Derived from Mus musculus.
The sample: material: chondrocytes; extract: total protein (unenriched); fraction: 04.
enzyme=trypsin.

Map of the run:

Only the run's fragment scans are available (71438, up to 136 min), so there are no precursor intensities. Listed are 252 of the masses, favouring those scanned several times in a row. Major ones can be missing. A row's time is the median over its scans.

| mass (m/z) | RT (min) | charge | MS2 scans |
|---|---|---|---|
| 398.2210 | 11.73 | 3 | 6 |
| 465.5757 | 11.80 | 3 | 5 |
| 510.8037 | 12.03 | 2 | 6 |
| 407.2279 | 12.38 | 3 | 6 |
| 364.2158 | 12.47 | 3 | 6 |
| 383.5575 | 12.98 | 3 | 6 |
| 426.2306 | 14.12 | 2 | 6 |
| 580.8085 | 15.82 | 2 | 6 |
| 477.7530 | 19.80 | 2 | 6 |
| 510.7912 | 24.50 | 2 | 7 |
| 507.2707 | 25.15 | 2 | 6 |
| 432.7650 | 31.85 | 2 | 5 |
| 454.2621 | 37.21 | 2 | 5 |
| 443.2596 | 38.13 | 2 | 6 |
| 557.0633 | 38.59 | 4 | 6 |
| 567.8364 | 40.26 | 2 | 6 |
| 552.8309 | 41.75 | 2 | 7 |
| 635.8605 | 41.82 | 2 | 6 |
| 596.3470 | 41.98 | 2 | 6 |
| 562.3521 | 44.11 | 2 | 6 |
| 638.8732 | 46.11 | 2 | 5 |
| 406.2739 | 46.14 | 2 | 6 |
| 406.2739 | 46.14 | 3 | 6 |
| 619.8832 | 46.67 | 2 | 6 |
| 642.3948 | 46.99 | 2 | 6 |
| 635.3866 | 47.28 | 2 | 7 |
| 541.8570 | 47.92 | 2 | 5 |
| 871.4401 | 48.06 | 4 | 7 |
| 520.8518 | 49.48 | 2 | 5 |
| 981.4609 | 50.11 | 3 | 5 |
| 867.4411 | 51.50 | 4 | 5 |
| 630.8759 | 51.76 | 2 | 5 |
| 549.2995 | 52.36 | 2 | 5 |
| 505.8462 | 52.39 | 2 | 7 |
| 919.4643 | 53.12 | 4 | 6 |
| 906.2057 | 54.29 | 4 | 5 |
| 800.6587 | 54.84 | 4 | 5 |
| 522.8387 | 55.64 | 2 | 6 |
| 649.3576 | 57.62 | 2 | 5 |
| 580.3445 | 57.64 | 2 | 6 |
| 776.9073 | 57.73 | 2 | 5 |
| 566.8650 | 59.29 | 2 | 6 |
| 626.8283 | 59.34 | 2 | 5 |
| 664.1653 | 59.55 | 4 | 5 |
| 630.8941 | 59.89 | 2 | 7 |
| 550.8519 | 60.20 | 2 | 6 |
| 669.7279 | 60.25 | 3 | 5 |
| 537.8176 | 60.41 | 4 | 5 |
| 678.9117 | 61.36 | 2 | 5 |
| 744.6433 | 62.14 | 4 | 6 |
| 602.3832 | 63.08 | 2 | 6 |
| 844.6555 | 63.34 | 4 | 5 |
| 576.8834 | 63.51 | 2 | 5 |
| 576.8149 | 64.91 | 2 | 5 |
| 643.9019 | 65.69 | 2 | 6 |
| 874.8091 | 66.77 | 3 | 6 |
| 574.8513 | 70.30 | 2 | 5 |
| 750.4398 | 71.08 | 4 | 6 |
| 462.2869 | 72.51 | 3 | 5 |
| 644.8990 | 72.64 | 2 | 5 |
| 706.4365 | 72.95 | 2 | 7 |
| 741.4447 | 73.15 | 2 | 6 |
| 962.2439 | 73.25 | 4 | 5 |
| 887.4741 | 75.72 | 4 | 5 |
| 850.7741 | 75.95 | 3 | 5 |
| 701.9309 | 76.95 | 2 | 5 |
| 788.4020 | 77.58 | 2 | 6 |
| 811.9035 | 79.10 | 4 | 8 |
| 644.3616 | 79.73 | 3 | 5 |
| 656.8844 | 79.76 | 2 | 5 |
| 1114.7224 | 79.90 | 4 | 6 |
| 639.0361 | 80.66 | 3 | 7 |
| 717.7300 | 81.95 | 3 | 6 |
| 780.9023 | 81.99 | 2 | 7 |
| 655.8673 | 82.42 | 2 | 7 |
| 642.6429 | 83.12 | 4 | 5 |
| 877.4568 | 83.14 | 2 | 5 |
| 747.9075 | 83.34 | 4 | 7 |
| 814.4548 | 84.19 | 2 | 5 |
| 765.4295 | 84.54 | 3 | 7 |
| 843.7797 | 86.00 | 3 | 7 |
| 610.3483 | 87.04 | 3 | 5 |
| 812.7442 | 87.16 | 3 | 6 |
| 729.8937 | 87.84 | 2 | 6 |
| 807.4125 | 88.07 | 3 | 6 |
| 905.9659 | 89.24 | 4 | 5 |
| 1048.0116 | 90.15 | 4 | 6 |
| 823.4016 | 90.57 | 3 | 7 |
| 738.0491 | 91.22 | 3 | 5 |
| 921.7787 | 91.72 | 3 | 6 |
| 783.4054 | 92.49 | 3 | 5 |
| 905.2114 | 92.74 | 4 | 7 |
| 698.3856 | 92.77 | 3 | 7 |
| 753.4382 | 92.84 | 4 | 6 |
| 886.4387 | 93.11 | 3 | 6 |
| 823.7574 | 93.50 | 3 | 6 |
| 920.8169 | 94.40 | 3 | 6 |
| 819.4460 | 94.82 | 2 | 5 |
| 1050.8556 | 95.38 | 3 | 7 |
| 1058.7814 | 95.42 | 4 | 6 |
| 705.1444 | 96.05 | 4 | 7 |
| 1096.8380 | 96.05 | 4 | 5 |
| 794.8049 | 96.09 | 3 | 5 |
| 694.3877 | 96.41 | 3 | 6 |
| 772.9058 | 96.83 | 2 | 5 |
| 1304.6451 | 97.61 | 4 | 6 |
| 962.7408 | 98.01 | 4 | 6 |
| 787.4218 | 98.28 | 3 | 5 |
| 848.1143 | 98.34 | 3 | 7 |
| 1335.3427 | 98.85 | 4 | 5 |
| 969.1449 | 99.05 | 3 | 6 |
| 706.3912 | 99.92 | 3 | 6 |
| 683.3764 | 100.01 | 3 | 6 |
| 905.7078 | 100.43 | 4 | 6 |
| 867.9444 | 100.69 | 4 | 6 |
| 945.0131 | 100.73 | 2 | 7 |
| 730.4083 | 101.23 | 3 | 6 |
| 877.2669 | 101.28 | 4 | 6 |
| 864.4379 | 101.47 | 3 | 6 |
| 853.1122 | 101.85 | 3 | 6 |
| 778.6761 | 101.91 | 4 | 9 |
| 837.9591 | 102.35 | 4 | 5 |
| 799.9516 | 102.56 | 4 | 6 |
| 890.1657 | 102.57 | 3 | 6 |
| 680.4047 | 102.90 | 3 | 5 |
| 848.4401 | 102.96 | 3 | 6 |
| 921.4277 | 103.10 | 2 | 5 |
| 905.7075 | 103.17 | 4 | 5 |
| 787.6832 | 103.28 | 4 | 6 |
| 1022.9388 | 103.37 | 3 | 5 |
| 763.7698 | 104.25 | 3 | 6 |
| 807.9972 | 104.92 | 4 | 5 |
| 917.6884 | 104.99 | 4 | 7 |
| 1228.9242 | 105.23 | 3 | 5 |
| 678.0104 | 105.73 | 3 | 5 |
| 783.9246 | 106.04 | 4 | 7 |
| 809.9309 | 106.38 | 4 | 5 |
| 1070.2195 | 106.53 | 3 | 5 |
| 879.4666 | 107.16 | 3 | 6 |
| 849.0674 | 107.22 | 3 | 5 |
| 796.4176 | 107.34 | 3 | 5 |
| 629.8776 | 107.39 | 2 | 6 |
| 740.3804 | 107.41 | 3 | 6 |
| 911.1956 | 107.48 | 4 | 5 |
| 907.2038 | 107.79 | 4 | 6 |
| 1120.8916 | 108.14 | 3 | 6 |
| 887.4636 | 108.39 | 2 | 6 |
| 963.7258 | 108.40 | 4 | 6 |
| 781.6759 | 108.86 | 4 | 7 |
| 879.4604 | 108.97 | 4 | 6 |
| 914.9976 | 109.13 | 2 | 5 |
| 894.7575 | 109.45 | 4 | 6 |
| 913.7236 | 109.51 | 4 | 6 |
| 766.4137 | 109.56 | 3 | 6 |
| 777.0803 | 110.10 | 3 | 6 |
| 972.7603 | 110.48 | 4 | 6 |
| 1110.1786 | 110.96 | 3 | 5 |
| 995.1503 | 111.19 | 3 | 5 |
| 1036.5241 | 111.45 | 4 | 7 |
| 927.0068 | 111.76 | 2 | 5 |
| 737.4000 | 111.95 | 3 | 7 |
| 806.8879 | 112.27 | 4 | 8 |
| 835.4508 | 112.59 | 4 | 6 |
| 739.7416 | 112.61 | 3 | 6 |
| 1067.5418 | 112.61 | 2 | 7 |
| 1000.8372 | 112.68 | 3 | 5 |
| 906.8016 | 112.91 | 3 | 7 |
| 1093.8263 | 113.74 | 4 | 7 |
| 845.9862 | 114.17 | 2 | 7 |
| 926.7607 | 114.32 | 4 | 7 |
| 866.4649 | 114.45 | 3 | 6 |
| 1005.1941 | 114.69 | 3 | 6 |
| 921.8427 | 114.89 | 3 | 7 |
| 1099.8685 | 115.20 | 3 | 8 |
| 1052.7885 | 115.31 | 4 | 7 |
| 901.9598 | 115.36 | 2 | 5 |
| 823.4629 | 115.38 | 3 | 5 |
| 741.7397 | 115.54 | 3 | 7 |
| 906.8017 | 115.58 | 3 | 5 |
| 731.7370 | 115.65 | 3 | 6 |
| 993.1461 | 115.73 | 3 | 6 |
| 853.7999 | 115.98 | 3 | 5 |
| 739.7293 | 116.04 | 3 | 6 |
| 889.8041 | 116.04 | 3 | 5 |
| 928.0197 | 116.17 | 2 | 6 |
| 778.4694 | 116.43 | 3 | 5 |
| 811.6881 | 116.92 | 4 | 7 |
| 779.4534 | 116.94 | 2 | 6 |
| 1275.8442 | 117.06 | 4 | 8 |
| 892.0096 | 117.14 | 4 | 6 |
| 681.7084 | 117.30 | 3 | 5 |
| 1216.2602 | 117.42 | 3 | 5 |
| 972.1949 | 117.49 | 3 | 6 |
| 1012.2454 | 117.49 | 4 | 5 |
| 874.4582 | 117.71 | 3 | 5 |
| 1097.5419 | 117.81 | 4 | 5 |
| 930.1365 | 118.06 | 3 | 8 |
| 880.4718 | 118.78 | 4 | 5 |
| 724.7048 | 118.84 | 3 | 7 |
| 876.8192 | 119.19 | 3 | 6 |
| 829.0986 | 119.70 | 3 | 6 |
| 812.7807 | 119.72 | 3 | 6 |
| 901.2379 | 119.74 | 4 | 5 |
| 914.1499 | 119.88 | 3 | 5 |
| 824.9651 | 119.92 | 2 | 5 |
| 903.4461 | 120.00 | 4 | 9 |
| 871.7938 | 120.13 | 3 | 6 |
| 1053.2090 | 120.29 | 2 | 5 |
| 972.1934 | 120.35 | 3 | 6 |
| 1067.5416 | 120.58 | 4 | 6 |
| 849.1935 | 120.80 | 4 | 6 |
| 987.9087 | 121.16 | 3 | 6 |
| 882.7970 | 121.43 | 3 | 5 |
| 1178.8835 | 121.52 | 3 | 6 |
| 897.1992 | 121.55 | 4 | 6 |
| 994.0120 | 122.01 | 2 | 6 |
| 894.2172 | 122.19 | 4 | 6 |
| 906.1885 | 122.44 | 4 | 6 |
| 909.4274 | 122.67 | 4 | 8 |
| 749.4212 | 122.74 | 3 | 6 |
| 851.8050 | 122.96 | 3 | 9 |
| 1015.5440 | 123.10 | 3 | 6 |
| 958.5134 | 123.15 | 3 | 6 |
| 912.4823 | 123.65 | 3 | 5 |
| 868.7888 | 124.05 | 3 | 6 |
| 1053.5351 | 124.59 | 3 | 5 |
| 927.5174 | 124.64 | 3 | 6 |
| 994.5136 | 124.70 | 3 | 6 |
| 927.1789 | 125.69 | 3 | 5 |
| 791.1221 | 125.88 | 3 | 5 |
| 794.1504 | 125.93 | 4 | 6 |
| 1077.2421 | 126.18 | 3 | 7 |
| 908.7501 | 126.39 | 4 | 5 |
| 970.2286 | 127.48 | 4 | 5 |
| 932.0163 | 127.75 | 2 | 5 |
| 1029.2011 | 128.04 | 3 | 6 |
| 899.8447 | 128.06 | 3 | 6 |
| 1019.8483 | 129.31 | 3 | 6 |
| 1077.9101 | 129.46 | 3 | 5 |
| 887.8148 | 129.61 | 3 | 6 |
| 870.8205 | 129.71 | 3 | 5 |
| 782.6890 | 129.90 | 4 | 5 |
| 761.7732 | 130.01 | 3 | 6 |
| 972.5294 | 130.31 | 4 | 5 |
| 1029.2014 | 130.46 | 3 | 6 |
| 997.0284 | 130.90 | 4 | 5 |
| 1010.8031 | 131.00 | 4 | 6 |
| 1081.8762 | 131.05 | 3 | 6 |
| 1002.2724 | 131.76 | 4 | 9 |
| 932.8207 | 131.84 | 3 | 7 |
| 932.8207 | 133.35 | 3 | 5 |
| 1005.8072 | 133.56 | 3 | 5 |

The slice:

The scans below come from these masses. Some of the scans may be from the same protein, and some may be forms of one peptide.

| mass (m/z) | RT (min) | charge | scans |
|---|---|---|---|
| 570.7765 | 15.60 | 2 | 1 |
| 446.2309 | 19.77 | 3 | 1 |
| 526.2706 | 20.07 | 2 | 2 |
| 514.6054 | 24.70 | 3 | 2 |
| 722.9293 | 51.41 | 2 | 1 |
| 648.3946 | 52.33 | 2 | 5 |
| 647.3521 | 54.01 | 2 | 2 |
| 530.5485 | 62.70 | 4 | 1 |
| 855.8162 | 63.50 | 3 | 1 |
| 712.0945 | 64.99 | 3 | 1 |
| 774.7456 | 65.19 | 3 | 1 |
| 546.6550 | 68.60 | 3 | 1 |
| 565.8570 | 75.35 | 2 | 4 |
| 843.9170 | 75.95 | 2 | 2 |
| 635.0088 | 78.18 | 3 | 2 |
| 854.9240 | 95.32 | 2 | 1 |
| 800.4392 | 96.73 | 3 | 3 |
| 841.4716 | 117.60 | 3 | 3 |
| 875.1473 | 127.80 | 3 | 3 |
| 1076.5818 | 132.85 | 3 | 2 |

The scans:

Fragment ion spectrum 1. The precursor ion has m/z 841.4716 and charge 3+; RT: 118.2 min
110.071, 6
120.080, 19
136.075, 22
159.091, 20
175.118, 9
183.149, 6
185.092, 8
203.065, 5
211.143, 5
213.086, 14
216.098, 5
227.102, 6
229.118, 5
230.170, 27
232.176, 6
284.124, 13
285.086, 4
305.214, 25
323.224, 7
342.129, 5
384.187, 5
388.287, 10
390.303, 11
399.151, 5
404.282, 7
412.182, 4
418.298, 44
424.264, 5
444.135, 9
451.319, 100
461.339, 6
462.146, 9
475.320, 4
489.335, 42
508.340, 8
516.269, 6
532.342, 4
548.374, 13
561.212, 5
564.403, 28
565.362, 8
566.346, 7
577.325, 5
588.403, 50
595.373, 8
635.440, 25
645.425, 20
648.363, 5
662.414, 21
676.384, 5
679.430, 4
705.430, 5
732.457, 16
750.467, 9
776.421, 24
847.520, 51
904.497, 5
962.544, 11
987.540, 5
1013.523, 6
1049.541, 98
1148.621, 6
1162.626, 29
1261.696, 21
Top candidate: [TMTpro]-IAVGSDSDLVIWDPDALK[TMTpro] [very high, 99%]
From: Dihydropyrimidinase-related protein 3 (Dpysl3, Q62188)
Peak labels: 451.32 y(1) +K[TMTpro], 564.40 y(2) +L, 635.44 y(3) +A, 750.47 y(4) +D, 847.52 y(5) +P, 424.26 y(5)++, 962.54 y(6) +D, 1148.62 y(7) +W, 418.30 b(1) +[TMTpro]-I, 489.34 b(2) +A, 588.40 b(3) +V, 645.43 b(4) +G, 732.46 b(5) +S, 1049.54 b(8) +DSD, 1162.63 b(9) +L, 1261.70 b(10) +V, 390.30 a(1), 461.34 a(2), 185.09 internal DP-CO, 203.07 internal SD, 213.09 internal DP, 229.12 internal DL, 284.12 internal PDA, 399.15 internal DPDA, 159.09 immonium W, 305.21 intact tag

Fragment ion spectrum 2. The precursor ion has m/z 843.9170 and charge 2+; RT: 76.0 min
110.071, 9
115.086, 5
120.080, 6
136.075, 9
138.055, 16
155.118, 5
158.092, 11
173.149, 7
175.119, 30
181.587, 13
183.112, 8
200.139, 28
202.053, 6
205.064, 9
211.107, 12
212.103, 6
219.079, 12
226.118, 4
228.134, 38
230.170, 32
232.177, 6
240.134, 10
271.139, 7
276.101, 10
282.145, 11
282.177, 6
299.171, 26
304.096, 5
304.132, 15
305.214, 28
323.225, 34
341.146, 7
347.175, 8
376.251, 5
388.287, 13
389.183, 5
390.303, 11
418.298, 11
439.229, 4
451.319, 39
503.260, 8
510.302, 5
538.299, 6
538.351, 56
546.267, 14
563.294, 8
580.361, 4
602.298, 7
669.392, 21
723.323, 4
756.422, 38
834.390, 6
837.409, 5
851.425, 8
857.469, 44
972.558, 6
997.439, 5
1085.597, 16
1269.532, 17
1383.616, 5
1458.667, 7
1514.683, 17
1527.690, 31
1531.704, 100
Top candidate: [TMTpro]-IGSEC[Carbamidomethyl]LC[Carbamidomethyl]PSGFR [high, 90%]
From: Low-density lipoprotein receptor (Ldlr, P35951)
Peak labels: 175.12 y(1) +R, 563.29 y(5), 723.32 y(6) +C[Carbamidomethyl], 1269.53 y(11), 418.30 b(1) +[TMTpro]-I, 851.43 b(5), 158.09 y(1)-NH3, 546.27 y(5)-NH3, 390.30 a(1), 120.08 immonium F, 305.21 intact tag

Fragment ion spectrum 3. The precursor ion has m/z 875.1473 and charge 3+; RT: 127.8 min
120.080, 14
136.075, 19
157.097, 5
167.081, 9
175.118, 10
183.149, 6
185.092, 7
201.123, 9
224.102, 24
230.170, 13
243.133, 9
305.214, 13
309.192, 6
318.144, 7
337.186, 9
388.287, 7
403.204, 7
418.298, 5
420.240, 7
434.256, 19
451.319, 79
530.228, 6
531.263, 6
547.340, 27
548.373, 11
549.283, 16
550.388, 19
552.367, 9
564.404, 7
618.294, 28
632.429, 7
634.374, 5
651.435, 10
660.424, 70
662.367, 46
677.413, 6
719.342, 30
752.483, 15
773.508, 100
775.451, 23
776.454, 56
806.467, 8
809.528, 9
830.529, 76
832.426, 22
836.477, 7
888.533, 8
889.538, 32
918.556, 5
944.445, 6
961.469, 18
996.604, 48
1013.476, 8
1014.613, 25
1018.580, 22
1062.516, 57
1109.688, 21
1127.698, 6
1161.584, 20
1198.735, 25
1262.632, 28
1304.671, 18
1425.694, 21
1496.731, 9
Top candidate: [TMTpro]-ELLLGPSIAYTVTELTSQNNR [very high, 99%]
From: Conserved oligomeric Golgi complex subunit 3 (Cog3, Q8CI04)
Peak labels: 175.12 y(1) +R, 403.20 y(3) +NN, 531.26 y(4) +Q, 618.29 y(5) +S, 719.34 y(6) +T, 832.43 y(7) +L, 961.47 y(8) +E, 1062.52 y(9) +T, 1161.58 y(10) +V, 1262.63 y(11) +T, 1425.69 y(12) +Y, 1496.73 y(13) +A, 434.26 b(1) +[TMTpro]-E, 547.34 b(2) +L, 660.42 b(3) +L, 773.51 b(4) +L, 830.53 b(5) +G, 1014.61 b(7) +PS, 1127.70 b(8) +I, 1198.74 b(9) +A, 944.45 y(8)-NH3, 996.60 b(7)-H2O, 1109.69 b(8)-H2O, 632.43 a(3), 157.10 internal PS-CO, 167.08 internal PS-H2O, 185.09 internal PS, 201.12 internal SI, 243.13 internal EL, 136.08 immonium Y, 305.21 intact tag

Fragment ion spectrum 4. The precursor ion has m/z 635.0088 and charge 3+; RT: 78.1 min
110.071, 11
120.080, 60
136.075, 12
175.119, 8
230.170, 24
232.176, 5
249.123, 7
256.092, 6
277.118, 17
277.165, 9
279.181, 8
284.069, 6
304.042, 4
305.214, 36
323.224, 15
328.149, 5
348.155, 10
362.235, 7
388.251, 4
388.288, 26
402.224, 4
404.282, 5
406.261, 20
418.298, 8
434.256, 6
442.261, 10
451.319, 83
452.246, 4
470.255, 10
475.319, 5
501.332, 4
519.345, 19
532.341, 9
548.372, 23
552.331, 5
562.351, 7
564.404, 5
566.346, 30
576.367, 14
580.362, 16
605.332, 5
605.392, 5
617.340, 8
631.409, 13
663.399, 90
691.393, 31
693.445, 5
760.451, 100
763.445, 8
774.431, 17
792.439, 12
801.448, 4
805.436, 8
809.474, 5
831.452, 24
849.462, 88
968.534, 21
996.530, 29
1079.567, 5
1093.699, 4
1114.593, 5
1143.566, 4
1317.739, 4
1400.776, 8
Top candidate: [TMTpro]-TLGDTGFM[Oxidation]PPDK[TMTpro] [very high, 99%]
From: Serine/threonine-protein phosphatase PGAM5, mitochondrial (Pgam5, Q8BX10)
Peak labels: 451.32 y(1) +K[TMTpro], 566.35 y(2) +D, 663.40 y(3) +P, 760.45 y(4) +P, 406.26 b(1) +[TMTpro]-T, 519.35 b(2) +L, 576.37 b(3) +G, 691.39 b(4) +D, 792.44 b(5) +T, 849.46 b(6) +G, 996.53 b(7) +F, 1143.57 b(8) +M[Oxidation], 501.33 b(2)-H2O, 774.43 b(5)-H2O, 831.45 b(6)-H2O, 1079.57 b(8)-CH4SO, 548.37 a(3), 968.53 a(7), 120.08 immonium F, 305.21 intact tag

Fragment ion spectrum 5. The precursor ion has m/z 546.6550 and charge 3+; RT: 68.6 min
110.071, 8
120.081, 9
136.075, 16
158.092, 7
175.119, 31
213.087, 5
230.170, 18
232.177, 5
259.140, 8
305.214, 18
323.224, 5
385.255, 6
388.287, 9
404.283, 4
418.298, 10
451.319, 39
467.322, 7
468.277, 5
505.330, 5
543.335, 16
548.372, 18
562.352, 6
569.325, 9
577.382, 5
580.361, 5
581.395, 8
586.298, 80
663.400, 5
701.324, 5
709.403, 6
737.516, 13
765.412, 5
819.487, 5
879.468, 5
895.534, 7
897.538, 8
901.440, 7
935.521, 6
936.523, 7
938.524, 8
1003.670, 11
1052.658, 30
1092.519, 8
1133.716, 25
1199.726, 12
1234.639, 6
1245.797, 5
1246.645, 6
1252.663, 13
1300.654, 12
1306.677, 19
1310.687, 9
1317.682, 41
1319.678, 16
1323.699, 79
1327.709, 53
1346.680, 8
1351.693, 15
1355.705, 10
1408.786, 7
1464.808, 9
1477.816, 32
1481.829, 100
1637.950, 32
Top candidate: [TMTpro]-K[TMTpro]SLDFYTR [very high, 99%]
From: Lactoylglutathione lyase (Glo1, Q9CPU0)
Peak labels: 175.12 y(1) +R, 586.30 y(4) +FYT, 701.32 y(5) +D, 901.44 y(7) +SL, 737.52 b(1) +[TMTpro]-K[TMTpro], 1052.66 b(4) +SLD, 1199.73 b(5) +F, 158.09 y(1)-NH3, 259.14 y(2)-NH3, 1637.95 precursor, 120.08 immonium F, 136.08 immonium Y, 305.21 intact tag

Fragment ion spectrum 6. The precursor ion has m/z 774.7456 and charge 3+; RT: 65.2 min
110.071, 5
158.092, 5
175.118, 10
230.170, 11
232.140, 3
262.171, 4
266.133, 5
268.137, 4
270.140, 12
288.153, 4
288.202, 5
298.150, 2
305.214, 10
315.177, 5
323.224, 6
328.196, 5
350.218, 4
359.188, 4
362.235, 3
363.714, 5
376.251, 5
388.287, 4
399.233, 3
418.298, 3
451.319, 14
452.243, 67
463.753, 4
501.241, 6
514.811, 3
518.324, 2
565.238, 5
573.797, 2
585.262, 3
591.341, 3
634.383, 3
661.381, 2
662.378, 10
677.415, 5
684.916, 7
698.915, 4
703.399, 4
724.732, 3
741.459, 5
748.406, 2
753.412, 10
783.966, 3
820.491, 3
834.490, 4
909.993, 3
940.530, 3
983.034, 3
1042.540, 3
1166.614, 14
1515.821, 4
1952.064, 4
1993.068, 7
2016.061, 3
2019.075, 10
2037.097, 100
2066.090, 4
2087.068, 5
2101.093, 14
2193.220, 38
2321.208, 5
Top candidate: [TMTpro]-AASGAPLRPATVLGTM[Oxidation]EM[Oxidation]GR [high, 90%]
From: Aflatoxin B1 aldehyde reductase member 2 (Akr7a2, Q8CG76)
Peak labels: 175.12 y(1) +R, 232.14 y(2) +G, 376.25 b(1) +[TMTpro]-A, 591.34 b(4) +ASG, 662.38 b(5) +A, 514.81 b(8)++ +PLR, 698.92 b(12)++, 783.97 b(14)++ +LG, 834.49 b(15)++ +T, 158.09 y(1)-NH3, 315.18 y(3)-CH4SO, 634.38 a(5), 753.41 precursor-CH4SO+++, 305.21 intact tag

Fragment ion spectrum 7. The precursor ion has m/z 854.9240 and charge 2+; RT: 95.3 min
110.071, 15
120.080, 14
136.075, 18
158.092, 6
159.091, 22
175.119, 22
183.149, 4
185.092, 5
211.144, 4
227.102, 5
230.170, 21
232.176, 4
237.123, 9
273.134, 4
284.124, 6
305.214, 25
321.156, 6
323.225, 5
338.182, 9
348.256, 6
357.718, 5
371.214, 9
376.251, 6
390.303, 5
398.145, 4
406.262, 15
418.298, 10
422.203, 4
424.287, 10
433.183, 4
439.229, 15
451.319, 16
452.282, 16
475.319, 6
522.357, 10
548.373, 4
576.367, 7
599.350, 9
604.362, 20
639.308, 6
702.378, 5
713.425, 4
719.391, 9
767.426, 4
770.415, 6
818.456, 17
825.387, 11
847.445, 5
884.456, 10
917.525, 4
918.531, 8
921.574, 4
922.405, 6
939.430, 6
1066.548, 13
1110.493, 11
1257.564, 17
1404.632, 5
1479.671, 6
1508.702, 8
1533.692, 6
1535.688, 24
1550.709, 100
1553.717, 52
Top candidate: [TMTpro]-FFGNNWAETYR [very high, 99%]
From: Aflatoxin B1 aldehyde reductase member 2 (Akr7a2, Q8CG76)
Peak labels: 175.12 y(1) +R, 338.18 y(2) +Y, 439.23 y(3) +T, 639.31 y(5) +AE, 825.39 y(6) +W, 939.43 y(7) +N, 1110.49 y(9) +GN, 1257.56 y(10) +F, 452.28 b(1) +[TMTpro]-F, 599.35 b(2) +F, 770.42 b(4) +GN, 884.46 b(5) +N, 158.09 y(1)-NH3, 321.16 y(2)-NH3, 422.20 y(3)-NH3, 922.41 y(7)-NH3, 424.29 a(1), 433.18 internal FGNN, 120.08 immonium F, 136.08 immonium Y, 159.09 immonium W, 305.21 intact tag

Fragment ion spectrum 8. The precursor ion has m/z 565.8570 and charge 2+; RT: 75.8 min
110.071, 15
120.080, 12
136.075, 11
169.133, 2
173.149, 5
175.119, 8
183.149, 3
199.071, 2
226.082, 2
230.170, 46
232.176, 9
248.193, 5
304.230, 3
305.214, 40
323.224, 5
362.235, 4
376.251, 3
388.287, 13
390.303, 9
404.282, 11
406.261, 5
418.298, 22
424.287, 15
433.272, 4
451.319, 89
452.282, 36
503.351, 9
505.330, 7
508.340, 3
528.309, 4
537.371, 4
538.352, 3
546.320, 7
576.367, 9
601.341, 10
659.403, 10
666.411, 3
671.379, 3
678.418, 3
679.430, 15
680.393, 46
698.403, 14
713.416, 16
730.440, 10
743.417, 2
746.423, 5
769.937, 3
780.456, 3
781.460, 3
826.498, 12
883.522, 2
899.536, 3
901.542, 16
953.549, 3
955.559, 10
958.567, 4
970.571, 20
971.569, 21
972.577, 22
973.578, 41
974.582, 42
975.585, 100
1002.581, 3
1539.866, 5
Top candidate: no peptide assigned

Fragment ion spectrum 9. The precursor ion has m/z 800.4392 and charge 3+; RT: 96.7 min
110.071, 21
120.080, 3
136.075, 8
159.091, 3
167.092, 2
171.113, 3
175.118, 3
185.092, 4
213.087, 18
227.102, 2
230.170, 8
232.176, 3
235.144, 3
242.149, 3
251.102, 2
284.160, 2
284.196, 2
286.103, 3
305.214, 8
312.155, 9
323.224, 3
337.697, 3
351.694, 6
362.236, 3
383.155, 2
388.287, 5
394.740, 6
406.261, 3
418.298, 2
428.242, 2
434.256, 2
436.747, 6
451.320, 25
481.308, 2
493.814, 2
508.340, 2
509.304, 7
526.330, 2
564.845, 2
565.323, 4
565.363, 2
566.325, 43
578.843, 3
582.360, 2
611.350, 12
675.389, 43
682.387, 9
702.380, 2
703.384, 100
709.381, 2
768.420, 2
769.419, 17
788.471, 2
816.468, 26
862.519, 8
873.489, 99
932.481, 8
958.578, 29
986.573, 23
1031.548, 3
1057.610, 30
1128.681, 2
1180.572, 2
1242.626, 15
Top candidate: [TMTpro]-GFGHIGIAVPDVYSAC[Carbamidomethyl]K[TMTpro] [very high, 99%]
From: Lactoylglutathione lyase (Glo1, Q9CPU0)
Peak labels: 451.32 y(1) +K[TMTpro], 611.35 y(2) +C[Carbamidomethyl], 682.39 y(3) +A, 769.42 y(4) +S, 932.48 y(5) +Y, 1031.55 y(6) +V, 362.24 b(1) +[TMTpro]-G, 509.30 b(2) +F, 566.33 b(3) +G, 703.38 b(4) +H, 816.47 b(5) +I, 873.49 b(6) +G, 986.57 b(7) +I, 1057.61 b(8) +A, 578.84 b(9)++ +V, 428.24 b(6)-H2O++, 481.31 a(2), 675.39 a(4), 788.47 a(5), 958.58 a(7), 171.11 internal IG, 185.09 internal PD-CO, 213.09 internal PD, 242.15 internal GIA, 251.10 internal YS, 284.20 internal IGI, 312.16 internal VPD, 110.07 immonium H, 120.08 immonium F, 136.08 immonium Y, 305.21 intact tag

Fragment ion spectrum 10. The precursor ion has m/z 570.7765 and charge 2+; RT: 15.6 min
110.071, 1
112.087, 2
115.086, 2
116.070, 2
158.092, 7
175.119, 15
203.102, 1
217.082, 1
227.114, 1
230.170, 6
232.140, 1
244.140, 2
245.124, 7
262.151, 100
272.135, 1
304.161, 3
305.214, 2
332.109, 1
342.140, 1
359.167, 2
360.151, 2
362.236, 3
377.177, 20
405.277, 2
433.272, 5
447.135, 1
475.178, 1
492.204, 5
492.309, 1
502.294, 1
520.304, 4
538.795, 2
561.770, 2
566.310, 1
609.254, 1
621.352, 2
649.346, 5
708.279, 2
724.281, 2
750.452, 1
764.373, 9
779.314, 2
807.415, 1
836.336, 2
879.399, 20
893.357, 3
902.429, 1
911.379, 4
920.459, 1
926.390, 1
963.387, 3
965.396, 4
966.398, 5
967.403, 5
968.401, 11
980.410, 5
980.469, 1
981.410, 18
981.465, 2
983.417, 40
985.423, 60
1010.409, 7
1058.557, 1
Top candidate: [TMTpro]-GASEDDSR [very high, 99%]
From: Tyrosine-protein kinase ABL1 (Abl1, P00520)
Peak labels: 175.12 y(1) +R, 262.15 y(2) +S, 377.18 y(3) +D, 492.20 y(4) +D, 708.28 y(6) +SE, 779.31 y(7) +A, 362.24 b(1) +[TMTpro]-G, 433.27 b(2) +A, 520.30 b(3) +S, 649.35 b(4) +E, 764.37 b(5) +D, 879.40 b(6) +D, 158.09 y(1)-NH3, 244.14 y(2)-H2O, 245.12 y(2)-NH3, 359.17 y(3)-H2O, 360.15 y(3)-NH3, 475.18 y(4)-NH3, 502.29 b(3)-H2O, 405.28 a(2), 492.31 a(3), 621.35 a(4), 561.77 precursor-H2O++, 217.08 internal SE, 332.11 internal SED, 447.14 internal SEDD, 112.09 immonium R-NH3, 305.21 intact tag

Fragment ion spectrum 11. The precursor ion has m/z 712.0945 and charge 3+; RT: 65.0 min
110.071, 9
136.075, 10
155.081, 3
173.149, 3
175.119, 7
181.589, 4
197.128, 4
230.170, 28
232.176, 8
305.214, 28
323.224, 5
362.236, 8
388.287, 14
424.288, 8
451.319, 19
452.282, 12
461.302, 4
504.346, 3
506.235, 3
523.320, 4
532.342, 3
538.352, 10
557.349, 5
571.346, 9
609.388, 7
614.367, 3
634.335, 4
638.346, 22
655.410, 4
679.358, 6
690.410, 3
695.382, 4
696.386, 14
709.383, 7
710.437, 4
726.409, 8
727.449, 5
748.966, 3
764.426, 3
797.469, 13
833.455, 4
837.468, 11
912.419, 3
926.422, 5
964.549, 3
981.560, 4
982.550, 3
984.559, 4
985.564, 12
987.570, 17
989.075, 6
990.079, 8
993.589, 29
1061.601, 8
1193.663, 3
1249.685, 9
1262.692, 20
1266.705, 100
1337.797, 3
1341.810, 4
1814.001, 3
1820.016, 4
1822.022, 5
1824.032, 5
Top candidate: [TMTpro]-FADAK[TMTpro]PVSTASK[TMTpro] [very high, 99%]
From: Cytoskeleton-associated protein 2 (Ckap2, Q3V1H1)
Peak labels: 451.32 y(1) +K[TMTpro], 538.35 y(2) +S, 609.39 y(3) +A, 710.44 y(4) +T, 797.47 y(5) +S, 993.59 y(7) +PV, 748.97 y(9)++ +AK[TMTpro], 452.28 b(1) +[TMTpro]-F, 523.32 b(2) +A, 638.35 b(3) +D, 709.38 b(4) +A, 571.35 b(5)++ +K[TMTpro], 1337.80 b(7) +PV, 424.29 a(1), 690.41 internal ADAK[TMTpro], 305.21 intact tag

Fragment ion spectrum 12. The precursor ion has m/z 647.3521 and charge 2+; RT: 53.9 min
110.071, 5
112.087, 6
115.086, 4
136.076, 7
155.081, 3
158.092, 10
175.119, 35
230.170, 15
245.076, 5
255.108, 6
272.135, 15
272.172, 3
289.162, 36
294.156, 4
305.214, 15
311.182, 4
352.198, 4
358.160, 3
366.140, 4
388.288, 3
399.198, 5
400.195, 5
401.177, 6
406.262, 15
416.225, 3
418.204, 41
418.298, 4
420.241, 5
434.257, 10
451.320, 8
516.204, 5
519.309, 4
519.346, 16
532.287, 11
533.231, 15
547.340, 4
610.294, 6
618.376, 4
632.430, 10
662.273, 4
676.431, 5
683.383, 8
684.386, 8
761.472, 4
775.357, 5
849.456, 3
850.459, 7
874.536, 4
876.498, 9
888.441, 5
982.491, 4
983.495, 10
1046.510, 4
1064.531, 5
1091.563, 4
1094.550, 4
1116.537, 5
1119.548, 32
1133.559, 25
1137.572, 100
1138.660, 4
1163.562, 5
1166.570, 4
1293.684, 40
Top candidate: [TMTpro]-TILEDENR [very high, 99%]
From: Low-density lipoprotein receptor (Ldlr, P35951)
Peak labels: 175.12 y(1) +R, 289.16 y(2) +N, 418.20 y(3) +E, 533.23 y(4) +D, 662.27 y(5) +E, 775.36 y(6) +L, 888.44 y(7) +I, 406.26 b(1) +[TMTpro]-T, 519.35 b(2) +I, 632.43 b(3) +L, 761.47 b(4) +E, 876.50 b(5) +D, 158.09 y(1)-NH3, 272.14 y(2)-NH3, 400.20 y(3)-H2O, 401.18 y(3)-NH3, 516.20 y(4)-NH3, 358.16 internal LED, 112.09 immonium R-NH3, 305.21 intact tag

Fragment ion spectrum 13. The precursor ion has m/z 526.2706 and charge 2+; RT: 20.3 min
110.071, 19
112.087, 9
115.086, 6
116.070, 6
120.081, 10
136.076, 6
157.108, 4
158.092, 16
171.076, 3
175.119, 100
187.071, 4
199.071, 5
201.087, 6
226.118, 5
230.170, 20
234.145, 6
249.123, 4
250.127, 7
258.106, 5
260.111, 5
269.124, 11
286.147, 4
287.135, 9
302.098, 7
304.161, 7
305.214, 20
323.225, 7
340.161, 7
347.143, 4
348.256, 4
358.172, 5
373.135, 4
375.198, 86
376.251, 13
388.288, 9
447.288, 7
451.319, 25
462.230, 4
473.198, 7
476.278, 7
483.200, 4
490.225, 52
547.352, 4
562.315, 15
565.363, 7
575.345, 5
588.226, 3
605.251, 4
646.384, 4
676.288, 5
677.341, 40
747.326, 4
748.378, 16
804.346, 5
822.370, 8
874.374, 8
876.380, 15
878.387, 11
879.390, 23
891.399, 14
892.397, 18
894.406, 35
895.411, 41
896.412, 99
Top candidate: [TMTpro]-AADDAER [very high, 99%]
From: Casein kinase I isoform delta (Csnk1d, Q9DC28)
Peak labels: 175.12 y(1) +R, 304.16 y(2) +E, 375.20 y(3) +A, 490.23 y(4) +D, 605.25 y(5) +D, 676.29 y(6) +A, 376.25 b(1) +[TMTpro]-A, 447.29 b(2) +A, 562.32 b(3) +D, 677.34 b(4) +D, 748.38 b(5) +A, 157.11 y(1)-H2O, 158.09 y(1)-NH3, 286.15 y(2)-H2O, 287.14 y(2)-NH3, 358.17 y(3)-NH3, 473.20 y(4)-NH3, 588.23 y(5)-NH3, 348.26 a(1), 187.07 internal AD, 201.09 internal AE, 302.10 internal ADD, 373.14 internal ADDA, 112.09 immonium R-NH3, 305.21 intact tag

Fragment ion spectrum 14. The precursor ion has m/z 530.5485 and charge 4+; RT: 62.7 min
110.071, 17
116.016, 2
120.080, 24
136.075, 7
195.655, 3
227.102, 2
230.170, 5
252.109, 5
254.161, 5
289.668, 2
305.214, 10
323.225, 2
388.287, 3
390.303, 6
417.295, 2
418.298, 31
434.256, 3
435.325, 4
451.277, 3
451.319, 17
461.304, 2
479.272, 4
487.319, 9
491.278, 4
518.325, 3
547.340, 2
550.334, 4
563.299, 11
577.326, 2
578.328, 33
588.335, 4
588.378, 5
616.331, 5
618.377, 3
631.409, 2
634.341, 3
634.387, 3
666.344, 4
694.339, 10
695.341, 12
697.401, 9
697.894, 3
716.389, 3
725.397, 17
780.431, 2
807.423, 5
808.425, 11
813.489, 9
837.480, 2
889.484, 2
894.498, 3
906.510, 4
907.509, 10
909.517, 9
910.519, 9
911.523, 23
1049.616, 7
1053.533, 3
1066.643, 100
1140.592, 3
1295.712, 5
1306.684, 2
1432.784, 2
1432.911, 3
Top candidate: [TMTpro]-IC[Carbamidomethyl]FVNDPRPQHK[TMTpro] [very high, 99%]
From: Bleomycin hydrolase (Blmh, Q8R016)
Peak labels: 451.32 y(1) +K[TMTpro], 588.38 y(2) +H, 813.49 y(4) +PQ, 1066.64 y(6) +PR, 1295.71 y(8) +ND, 697.89 y(9)++ +V, 418.30 b(1) +[TMTpro]-I, 578.33 b(2) +C[Carbamidomethyl], 725.40 b(3) +F, 1053.53 b(6) +VND, 1306.68 b(8) +PR, 1049.62 y(6)-NH3, 390.30 a(1), 550.33 a(2), 697.40 a(3), 254.16 internal PR, 479.27 internal PRPQ, 616.33 internal PRPQH, 110.07 immonium H, 120.08 immonium F, 305.21 intact tag

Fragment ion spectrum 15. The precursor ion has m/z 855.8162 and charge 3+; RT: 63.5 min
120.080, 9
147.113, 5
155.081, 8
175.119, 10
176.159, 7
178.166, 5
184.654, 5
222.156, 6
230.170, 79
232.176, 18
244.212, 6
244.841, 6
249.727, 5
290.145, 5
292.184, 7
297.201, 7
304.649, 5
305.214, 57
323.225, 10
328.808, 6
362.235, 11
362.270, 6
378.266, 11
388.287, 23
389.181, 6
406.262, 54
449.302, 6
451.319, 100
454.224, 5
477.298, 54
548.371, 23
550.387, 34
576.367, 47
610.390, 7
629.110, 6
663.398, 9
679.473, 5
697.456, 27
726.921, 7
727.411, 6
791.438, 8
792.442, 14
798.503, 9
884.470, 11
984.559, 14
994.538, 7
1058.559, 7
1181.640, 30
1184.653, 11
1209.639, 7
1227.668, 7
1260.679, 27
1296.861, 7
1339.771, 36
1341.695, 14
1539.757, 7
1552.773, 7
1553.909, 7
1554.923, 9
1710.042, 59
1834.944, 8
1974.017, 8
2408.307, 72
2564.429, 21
Top candidate: [TMTpro]-TAVSEK[TMTpro]DNQEGTFVK[TMTpro] [very high, 99%]
From: Bleomycin hydrolase (Blmh, Q8R016)
Peak labels: 451.32 y(1) +K[TMTpro], 550.39 y(2) +V, 697.46 y(3) +F, 798.50 y(4) +T, 984.56 y(6) +EG, 1341.70 y(9) +DNQ, 406.26 b(1) +[TMTpro]-T, 477.30 b(2) +A, 576.37 b(3) +V, 663.40 b(4) +S, 792.44 b(5) +E, 1339.77 b(7) +K[TMTpro]D, 727.41 b(8)++ +N, 791.44 b(9)++ +Q, 884.47 b(11)++ +EG, 1209.64 y(8)-NH3, 378.27 a(1), 449.30 a(2), 548.37 a(3), 120.08 immonium F, 305.21 intact tag

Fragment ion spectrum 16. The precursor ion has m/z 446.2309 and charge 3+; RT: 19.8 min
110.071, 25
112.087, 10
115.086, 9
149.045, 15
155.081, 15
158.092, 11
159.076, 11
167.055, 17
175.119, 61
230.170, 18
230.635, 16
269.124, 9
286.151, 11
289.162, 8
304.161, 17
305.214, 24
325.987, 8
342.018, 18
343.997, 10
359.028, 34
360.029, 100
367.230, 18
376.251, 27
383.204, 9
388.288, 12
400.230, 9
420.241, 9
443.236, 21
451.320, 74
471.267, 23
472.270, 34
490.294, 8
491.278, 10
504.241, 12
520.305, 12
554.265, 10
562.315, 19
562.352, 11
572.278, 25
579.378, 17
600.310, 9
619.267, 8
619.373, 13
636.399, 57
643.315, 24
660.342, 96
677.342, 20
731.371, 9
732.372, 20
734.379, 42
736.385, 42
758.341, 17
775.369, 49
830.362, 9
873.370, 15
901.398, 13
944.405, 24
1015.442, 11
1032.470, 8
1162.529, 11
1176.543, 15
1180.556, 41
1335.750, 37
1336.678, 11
Against scan 13, this peptide measures about 285.14 Da heavier. The peaks in common include that scan's b(1), b(3), b(4), y(1) and y(2). Moved by the same mass: that scan's y(3) to 660.34 (y(5) here), y(4) to 775.37 (y(6) here).
Top candidate: [TMTpro]-AADDAERER [very high, 99%]
From: Casein kinase I isoform delta (Csnk1d, Q9DC28)
Peak labels: 175.12 y(1) +R, 304.16 y(2) +E, 230.64 y(3)++ +R, 660.34 y(5) +AE, 775.37 y(6) +D, 376.25 b(1) +[TMTpro]-A, 562.32 b(3) +AD, 677.34 b(4) +D, 158.09 y(1)-NH3, 286.15 y(2)-H2O, 443.24 y(3)-NH3, 572.28 y(4)-NH3, 643.32 y(5)-NH3, 758.34 y(6)-NH3, 873.37 y(7)-NH3, 944.41 y(8)-NH3, 1336.68 precursor, 112.09 immonium R-NH3, 305.21 intact tag

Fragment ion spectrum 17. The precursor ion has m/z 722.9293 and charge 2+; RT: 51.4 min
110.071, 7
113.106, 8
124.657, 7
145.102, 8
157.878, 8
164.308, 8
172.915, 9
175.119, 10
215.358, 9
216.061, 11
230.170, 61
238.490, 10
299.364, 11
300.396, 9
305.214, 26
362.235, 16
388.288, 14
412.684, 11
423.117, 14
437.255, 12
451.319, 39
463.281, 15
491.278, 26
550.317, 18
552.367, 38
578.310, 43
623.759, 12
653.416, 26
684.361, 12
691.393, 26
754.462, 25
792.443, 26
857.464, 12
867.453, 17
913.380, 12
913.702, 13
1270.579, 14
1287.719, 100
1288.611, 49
Top candidate: [TMTpro]-GESLTTTK[TMTpro] [very high, 99%]
From: Cytoskeleton-associated protein 2 (Ckap2, Q3V1H1)
Peak labels: 451.32 y(1) +K[TMTpro], 552.37 y(2) +T, 653.42 y(3) +T, 754.46 y(4) +T, 362.24 b(1) +[TMTpro]-G, 491.28 b(2) +E, 578.31 b(3) +S, 691.39 b(4) +L, 792.44 b(5) +T, 463.28 a(2), 550.32 a(3), 305.21 intact tag

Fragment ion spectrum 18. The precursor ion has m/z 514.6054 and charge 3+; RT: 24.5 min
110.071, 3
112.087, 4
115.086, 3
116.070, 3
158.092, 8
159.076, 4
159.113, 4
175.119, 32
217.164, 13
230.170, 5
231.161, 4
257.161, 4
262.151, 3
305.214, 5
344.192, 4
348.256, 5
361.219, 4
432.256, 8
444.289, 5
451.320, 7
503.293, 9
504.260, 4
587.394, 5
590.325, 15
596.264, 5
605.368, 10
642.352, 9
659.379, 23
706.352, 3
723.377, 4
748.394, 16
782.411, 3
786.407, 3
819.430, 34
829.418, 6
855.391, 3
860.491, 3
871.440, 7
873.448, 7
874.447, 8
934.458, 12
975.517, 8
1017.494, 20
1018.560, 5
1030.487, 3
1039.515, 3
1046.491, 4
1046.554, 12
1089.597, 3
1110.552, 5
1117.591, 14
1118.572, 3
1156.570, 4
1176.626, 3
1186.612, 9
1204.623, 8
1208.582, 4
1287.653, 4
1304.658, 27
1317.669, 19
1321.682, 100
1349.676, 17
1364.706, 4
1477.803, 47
Top candidate: [TMTpro]-RM[Oxidation]DASASAASVR [very high, 99%]
From: Aflatoxin B1 aldehyde reductase member 2 (Akr7a2, Q8CG76)
Peak labels: 175.12 y(1) +R, 361.22 y(3) +SV, 432.26 y(4) +A, 503.29 y(5) +A, 590.33 y(6) +S, 748.39 y(8) +SA, 819.43 y(9) +A, 934.46 y(10) +D, 231.16 b(1)++ +[TMTpro]-R, 723.38 b(3) +M[Oxidation]D, 1039.52 b(7), 1110.55 b(8) +A, 158.09 y(1)-NH3, 257.16 y(2)-NH3, 344.19 y(3)-NH3, 1017.49 y(11)-CH4SO, 659.38 b(3)-CH4SO, 706.35 b(3)-NH3, 975.52 b(7)-CH4SO, 1046.55 b(8)-CH4SO, 1117.59 b(9)-CH4SO, 1204.62 b(10)-CH4SO, 1349.68 b(11)-H2O, 112.09 immonium R-NH3, 305.21 intact tag

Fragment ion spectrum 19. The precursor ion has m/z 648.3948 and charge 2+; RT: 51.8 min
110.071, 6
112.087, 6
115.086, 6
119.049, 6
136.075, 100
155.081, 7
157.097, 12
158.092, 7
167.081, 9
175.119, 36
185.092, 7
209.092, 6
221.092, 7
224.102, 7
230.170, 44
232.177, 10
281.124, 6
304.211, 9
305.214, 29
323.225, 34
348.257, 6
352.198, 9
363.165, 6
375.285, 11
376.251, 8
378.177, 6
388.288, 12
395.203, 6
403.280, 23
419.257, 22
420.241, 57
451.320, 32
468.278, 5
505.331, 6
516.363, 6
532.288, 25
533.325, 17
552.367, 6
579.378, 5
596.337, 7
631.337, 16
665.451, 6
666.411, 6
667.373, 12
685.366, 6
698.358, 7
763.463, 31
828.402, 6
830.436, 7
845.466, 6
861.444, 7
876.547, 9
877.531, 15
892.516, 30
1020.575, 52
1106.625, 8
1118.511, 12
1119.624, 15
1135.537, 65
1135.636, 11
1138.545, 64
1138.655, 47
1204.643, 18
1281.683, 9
Top candidate: [TMTpro]-DLPSAGK[TMTpro] [high, 95%]
From: Tyrosine-protein kinase ABL1 (Abl1, P00520)
Peak labels: 451.32 y(1) +K[TMTpro], 579.38 y(3) +AG, 666.41 y(4) +S, 763.46 y(5) +P, 876.55 y(6) +L, 420.24 b(1) +[TMTpro]-D, 533.33 b(2) +L, 845.47 b(6), 505.33 a(2), 305.21 intact tag

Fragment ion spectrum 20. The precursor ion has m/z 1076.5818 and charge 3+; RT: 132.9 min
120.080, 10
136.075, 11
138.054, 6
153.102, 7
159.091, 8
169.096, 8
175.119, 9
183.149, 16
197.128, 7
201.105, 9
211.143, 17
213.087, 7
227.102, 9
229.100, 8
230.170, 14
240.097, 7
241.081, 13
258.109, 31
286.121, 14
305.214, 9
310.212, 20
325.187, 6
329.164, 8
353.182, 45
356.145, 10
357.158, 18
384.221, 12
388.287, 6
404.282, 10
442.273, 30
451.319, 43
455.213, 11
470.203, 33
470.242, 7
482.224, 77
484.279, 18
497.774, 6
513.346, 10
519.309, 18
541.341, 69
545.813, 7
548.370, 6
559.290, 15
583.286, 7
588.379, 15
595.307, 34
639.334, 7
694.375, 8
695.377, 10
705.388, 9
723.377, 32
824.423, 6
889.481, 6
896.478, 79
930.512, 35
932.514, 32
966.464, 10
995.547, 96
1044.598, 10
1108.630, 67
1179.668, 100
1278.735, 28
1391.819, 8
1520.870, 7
Top candidate: [TMTpro]-HVPEEVLAVLEQEPIVLPAWDPMGALA [high, 90%]
From: Bleomycin hydrolase (Blmh, Q8R016)
Peak labels: 559.29 y(6), 442.27 b(1) +[TMTpro]-H, 541.34 b(2) +V, 384.22 b(4)++ +PE, 896.48 b(5) +E, 995.55 b(6) +V, 1108.63 b(7) +L, 1179.67 b(8) +A, 1278.74 b(9) +V, 1391.82 b(10) +L, 1520.87 b(11) +E, 889.48 b(13)++ +QE, 545.81 b(7)-H2O++, 513.35 a(2), 169.10 internal PA, 183.15 internal PI-CO, 197.13 internal VP, 201.11 internal PM-CO, 211.14 internal PI, 213.09 internal DP, 227.10 internal PE, 229.10 internal PM, 240.10 internal EQ-H2O, 258.11 internal EQ, 286.12 internal PMG, 310.21 internal PIV, 356.15 internal PEE, 357.16 internal PMGA, 455.21 internal VPEE, 470.20 internal PAWD, 470.24 internal PMGAL, 639.33 internal PEEVLA, 159.09 immonium W, 305.21 intact tag

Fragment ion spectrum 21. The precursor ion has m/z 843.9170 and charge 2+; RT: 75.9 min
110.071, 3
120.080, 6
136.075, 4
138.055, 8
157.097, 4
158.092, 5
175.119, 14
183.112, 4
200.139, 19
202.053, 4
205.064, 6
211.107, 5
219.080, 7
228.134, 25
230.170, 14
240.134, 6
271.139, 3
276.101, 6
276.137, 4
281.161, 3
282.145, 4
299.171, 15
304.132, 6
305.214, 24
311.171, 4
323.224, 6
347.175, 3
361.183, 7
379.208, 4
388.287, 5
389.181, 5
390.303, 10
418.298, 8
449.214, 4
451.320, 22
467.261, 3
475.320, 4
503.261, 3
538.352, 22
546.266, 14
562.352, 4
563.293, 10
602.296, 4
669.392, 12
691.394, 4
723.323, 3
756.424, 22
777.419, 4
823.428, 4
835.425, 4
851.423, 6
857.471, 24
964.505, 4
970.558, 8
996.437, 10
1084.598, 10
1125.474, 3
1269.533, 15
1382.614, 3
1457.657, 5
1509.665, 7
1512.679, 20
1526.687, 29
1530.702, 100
Same precursor as scan 2 and at about the same time. The peaks in common include scan 2's b(1), b(5), y(1), y(5), y(6) and y(11).
Top candidate: [TMTpro]-IGSEC[Carbamidomethyl]LC[Carbamidomethyl]PSGFR [very high, 99%]
From: Low-density lipoprotein receptor (Ldlr, P35951)
Peak labels: 175.12 y(1) +R, 379.21 y(3) +GF, 563.29 y(5) +PS, 723.32 y(6) +C[Carbamidomethyl], 996.44 y(8) +C[Carbamidomethyl]L, 1125.47 y(9) +E, 1269.53 y(11) +GS, 418.30 b(1) +[TMTpro]-I, 475.32 b(2) +G, 562.35 b(3) +S, 691.39 b(4) +E, 851.42 b(5) +C[Carbamidomethyl], 964.51 b(6) +L, 158.09 y(1)-NH3, 449.21 y(4)-NH3, 546.27 y(5)-NH3, 390.30 a(1), 823.43 a(5), 389.18 internal PSGF, 120.08 immonium F, 305.21 intact tag

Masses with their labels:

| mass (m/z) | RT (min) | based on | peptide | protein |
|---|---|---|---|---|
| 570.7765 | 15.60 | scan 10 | [TMTpro]-GASEDDSR | Abl1 |
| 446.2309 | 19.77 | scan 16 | [TMTpro]-AADDAERER | Csnk1d |
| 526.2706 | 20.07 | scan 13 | [TMTpro]-AADDAER | Csnk1d |
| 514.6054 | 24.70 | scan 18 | [TMTpro]-RM[Oxidation]DASASAASVR | Akr7a2 |
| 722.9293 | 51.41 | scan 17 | [TMTpro]-GESLTTTK[TMTpro] | Ckap2 |
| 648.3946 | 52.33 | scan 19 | [TMTpro]-DLPSAGK[TMTpro] | Abl1 |
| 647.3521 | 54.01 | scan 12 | [TMTpro]-TILEDENR | Ldlr |
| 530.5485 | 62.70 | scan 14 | [TMTpro]-IC[Carbamidomethyl]FVNDPRPQHK[TMTpro] | Blmh |
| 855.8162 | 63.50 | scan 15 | [TMTpro]-TAVSEK[TMTpro]DNQEGTFVK[TMTpro] | Blmh |
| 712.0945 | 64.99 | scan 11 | [TMTpro]-FADAK[TMTpro]PVSTASK[TMTpro] | Ckap2 |
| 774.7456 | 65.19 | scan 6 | [TMTpro]-AASGAPLRPATVLGTM[Oxidation]EM[Oxidation]GR | Akr7a2 |
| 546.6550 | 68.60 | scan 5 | [TMTpro]-K[TMTpro]SLDFYTR | Glo1 |
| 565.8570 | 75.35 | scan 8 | unknown | - |
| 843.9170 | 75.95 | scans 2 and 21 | [TMTpro]-IGSEC[Carbamidomethyl]LC[Carbamidomethyl]PSGFR | Ldlr |
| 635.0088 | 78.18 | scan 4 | [TMTpro]-TLGDTGFM[Oxidation]PPDK[TMTpro] | Pgam5 |
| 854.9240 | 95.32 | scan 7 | [TMTpro]-FFGNNWAETYR | Akr7a2 |
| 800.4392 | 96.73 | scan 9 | [TMTpro]-GFGHIGIAVPDVYSAC[Carbamidomethyl]K[TMTpro] | Glo1 |
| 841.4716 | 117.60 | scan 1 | [TMTpro]-IAVGSDSDLVIWDPDALK[TMTpro] | Dpysl3 |
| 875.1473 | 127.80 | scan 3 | [TMTpro]-ELLLGPSIAYTVTELTSQNNR | Cog3 |
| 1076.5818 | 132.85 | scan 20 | [TMTpro]-HVPEEVLAVLEQEPIVLPAWDPMGALA | Blmh |

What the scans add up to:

- Scans 2, 12 and 21: 2 peptides of Low-density lipoprotein receptor (Ldlr, P35951). These scans cover residues 335-346 and 597-604 of its 862 residues.
- Scans 5 and 9: 2 peptides of Lactoylglutathione lyase (Glo1, Q9CPU0). These scans cover residues 44-51 and 124-140 of its 184 residues.
- Scans 6, 7 and 18: 3 peptides of Aflatoxin B1 aldehyde reductase member 2 (Akr7a2, Q8CG76). These scans cover residues 38-69 and 259-269 of its 367 residues.
- Scans 10 and 19: 2 peptides of Tyrosine-protein kinase ABL1 (Abl1, P00520). These scans cover residues 632-639 and 738-744 of its 1123 residues.
- Scans 11 and 17: 2 peptides of Cytoskeleton-associated protein 2 (Ckap2, Q3V1H1). These scans cover residues 195-202 and 235-246 of its 664 residues.
- Scans 13 and 16: 2 peptides of Casein kinase I isoform delta (Csnk1d, Q9DC28). These scans cover residues 300-308 of its 415 residues.
- Scans 14, 15 and 20: 3 peptides of Bleomycin hydrolase (Blmh, Q8R016). These scans cover residues 268-279, 377-391 and 428-454 of its 455 residues.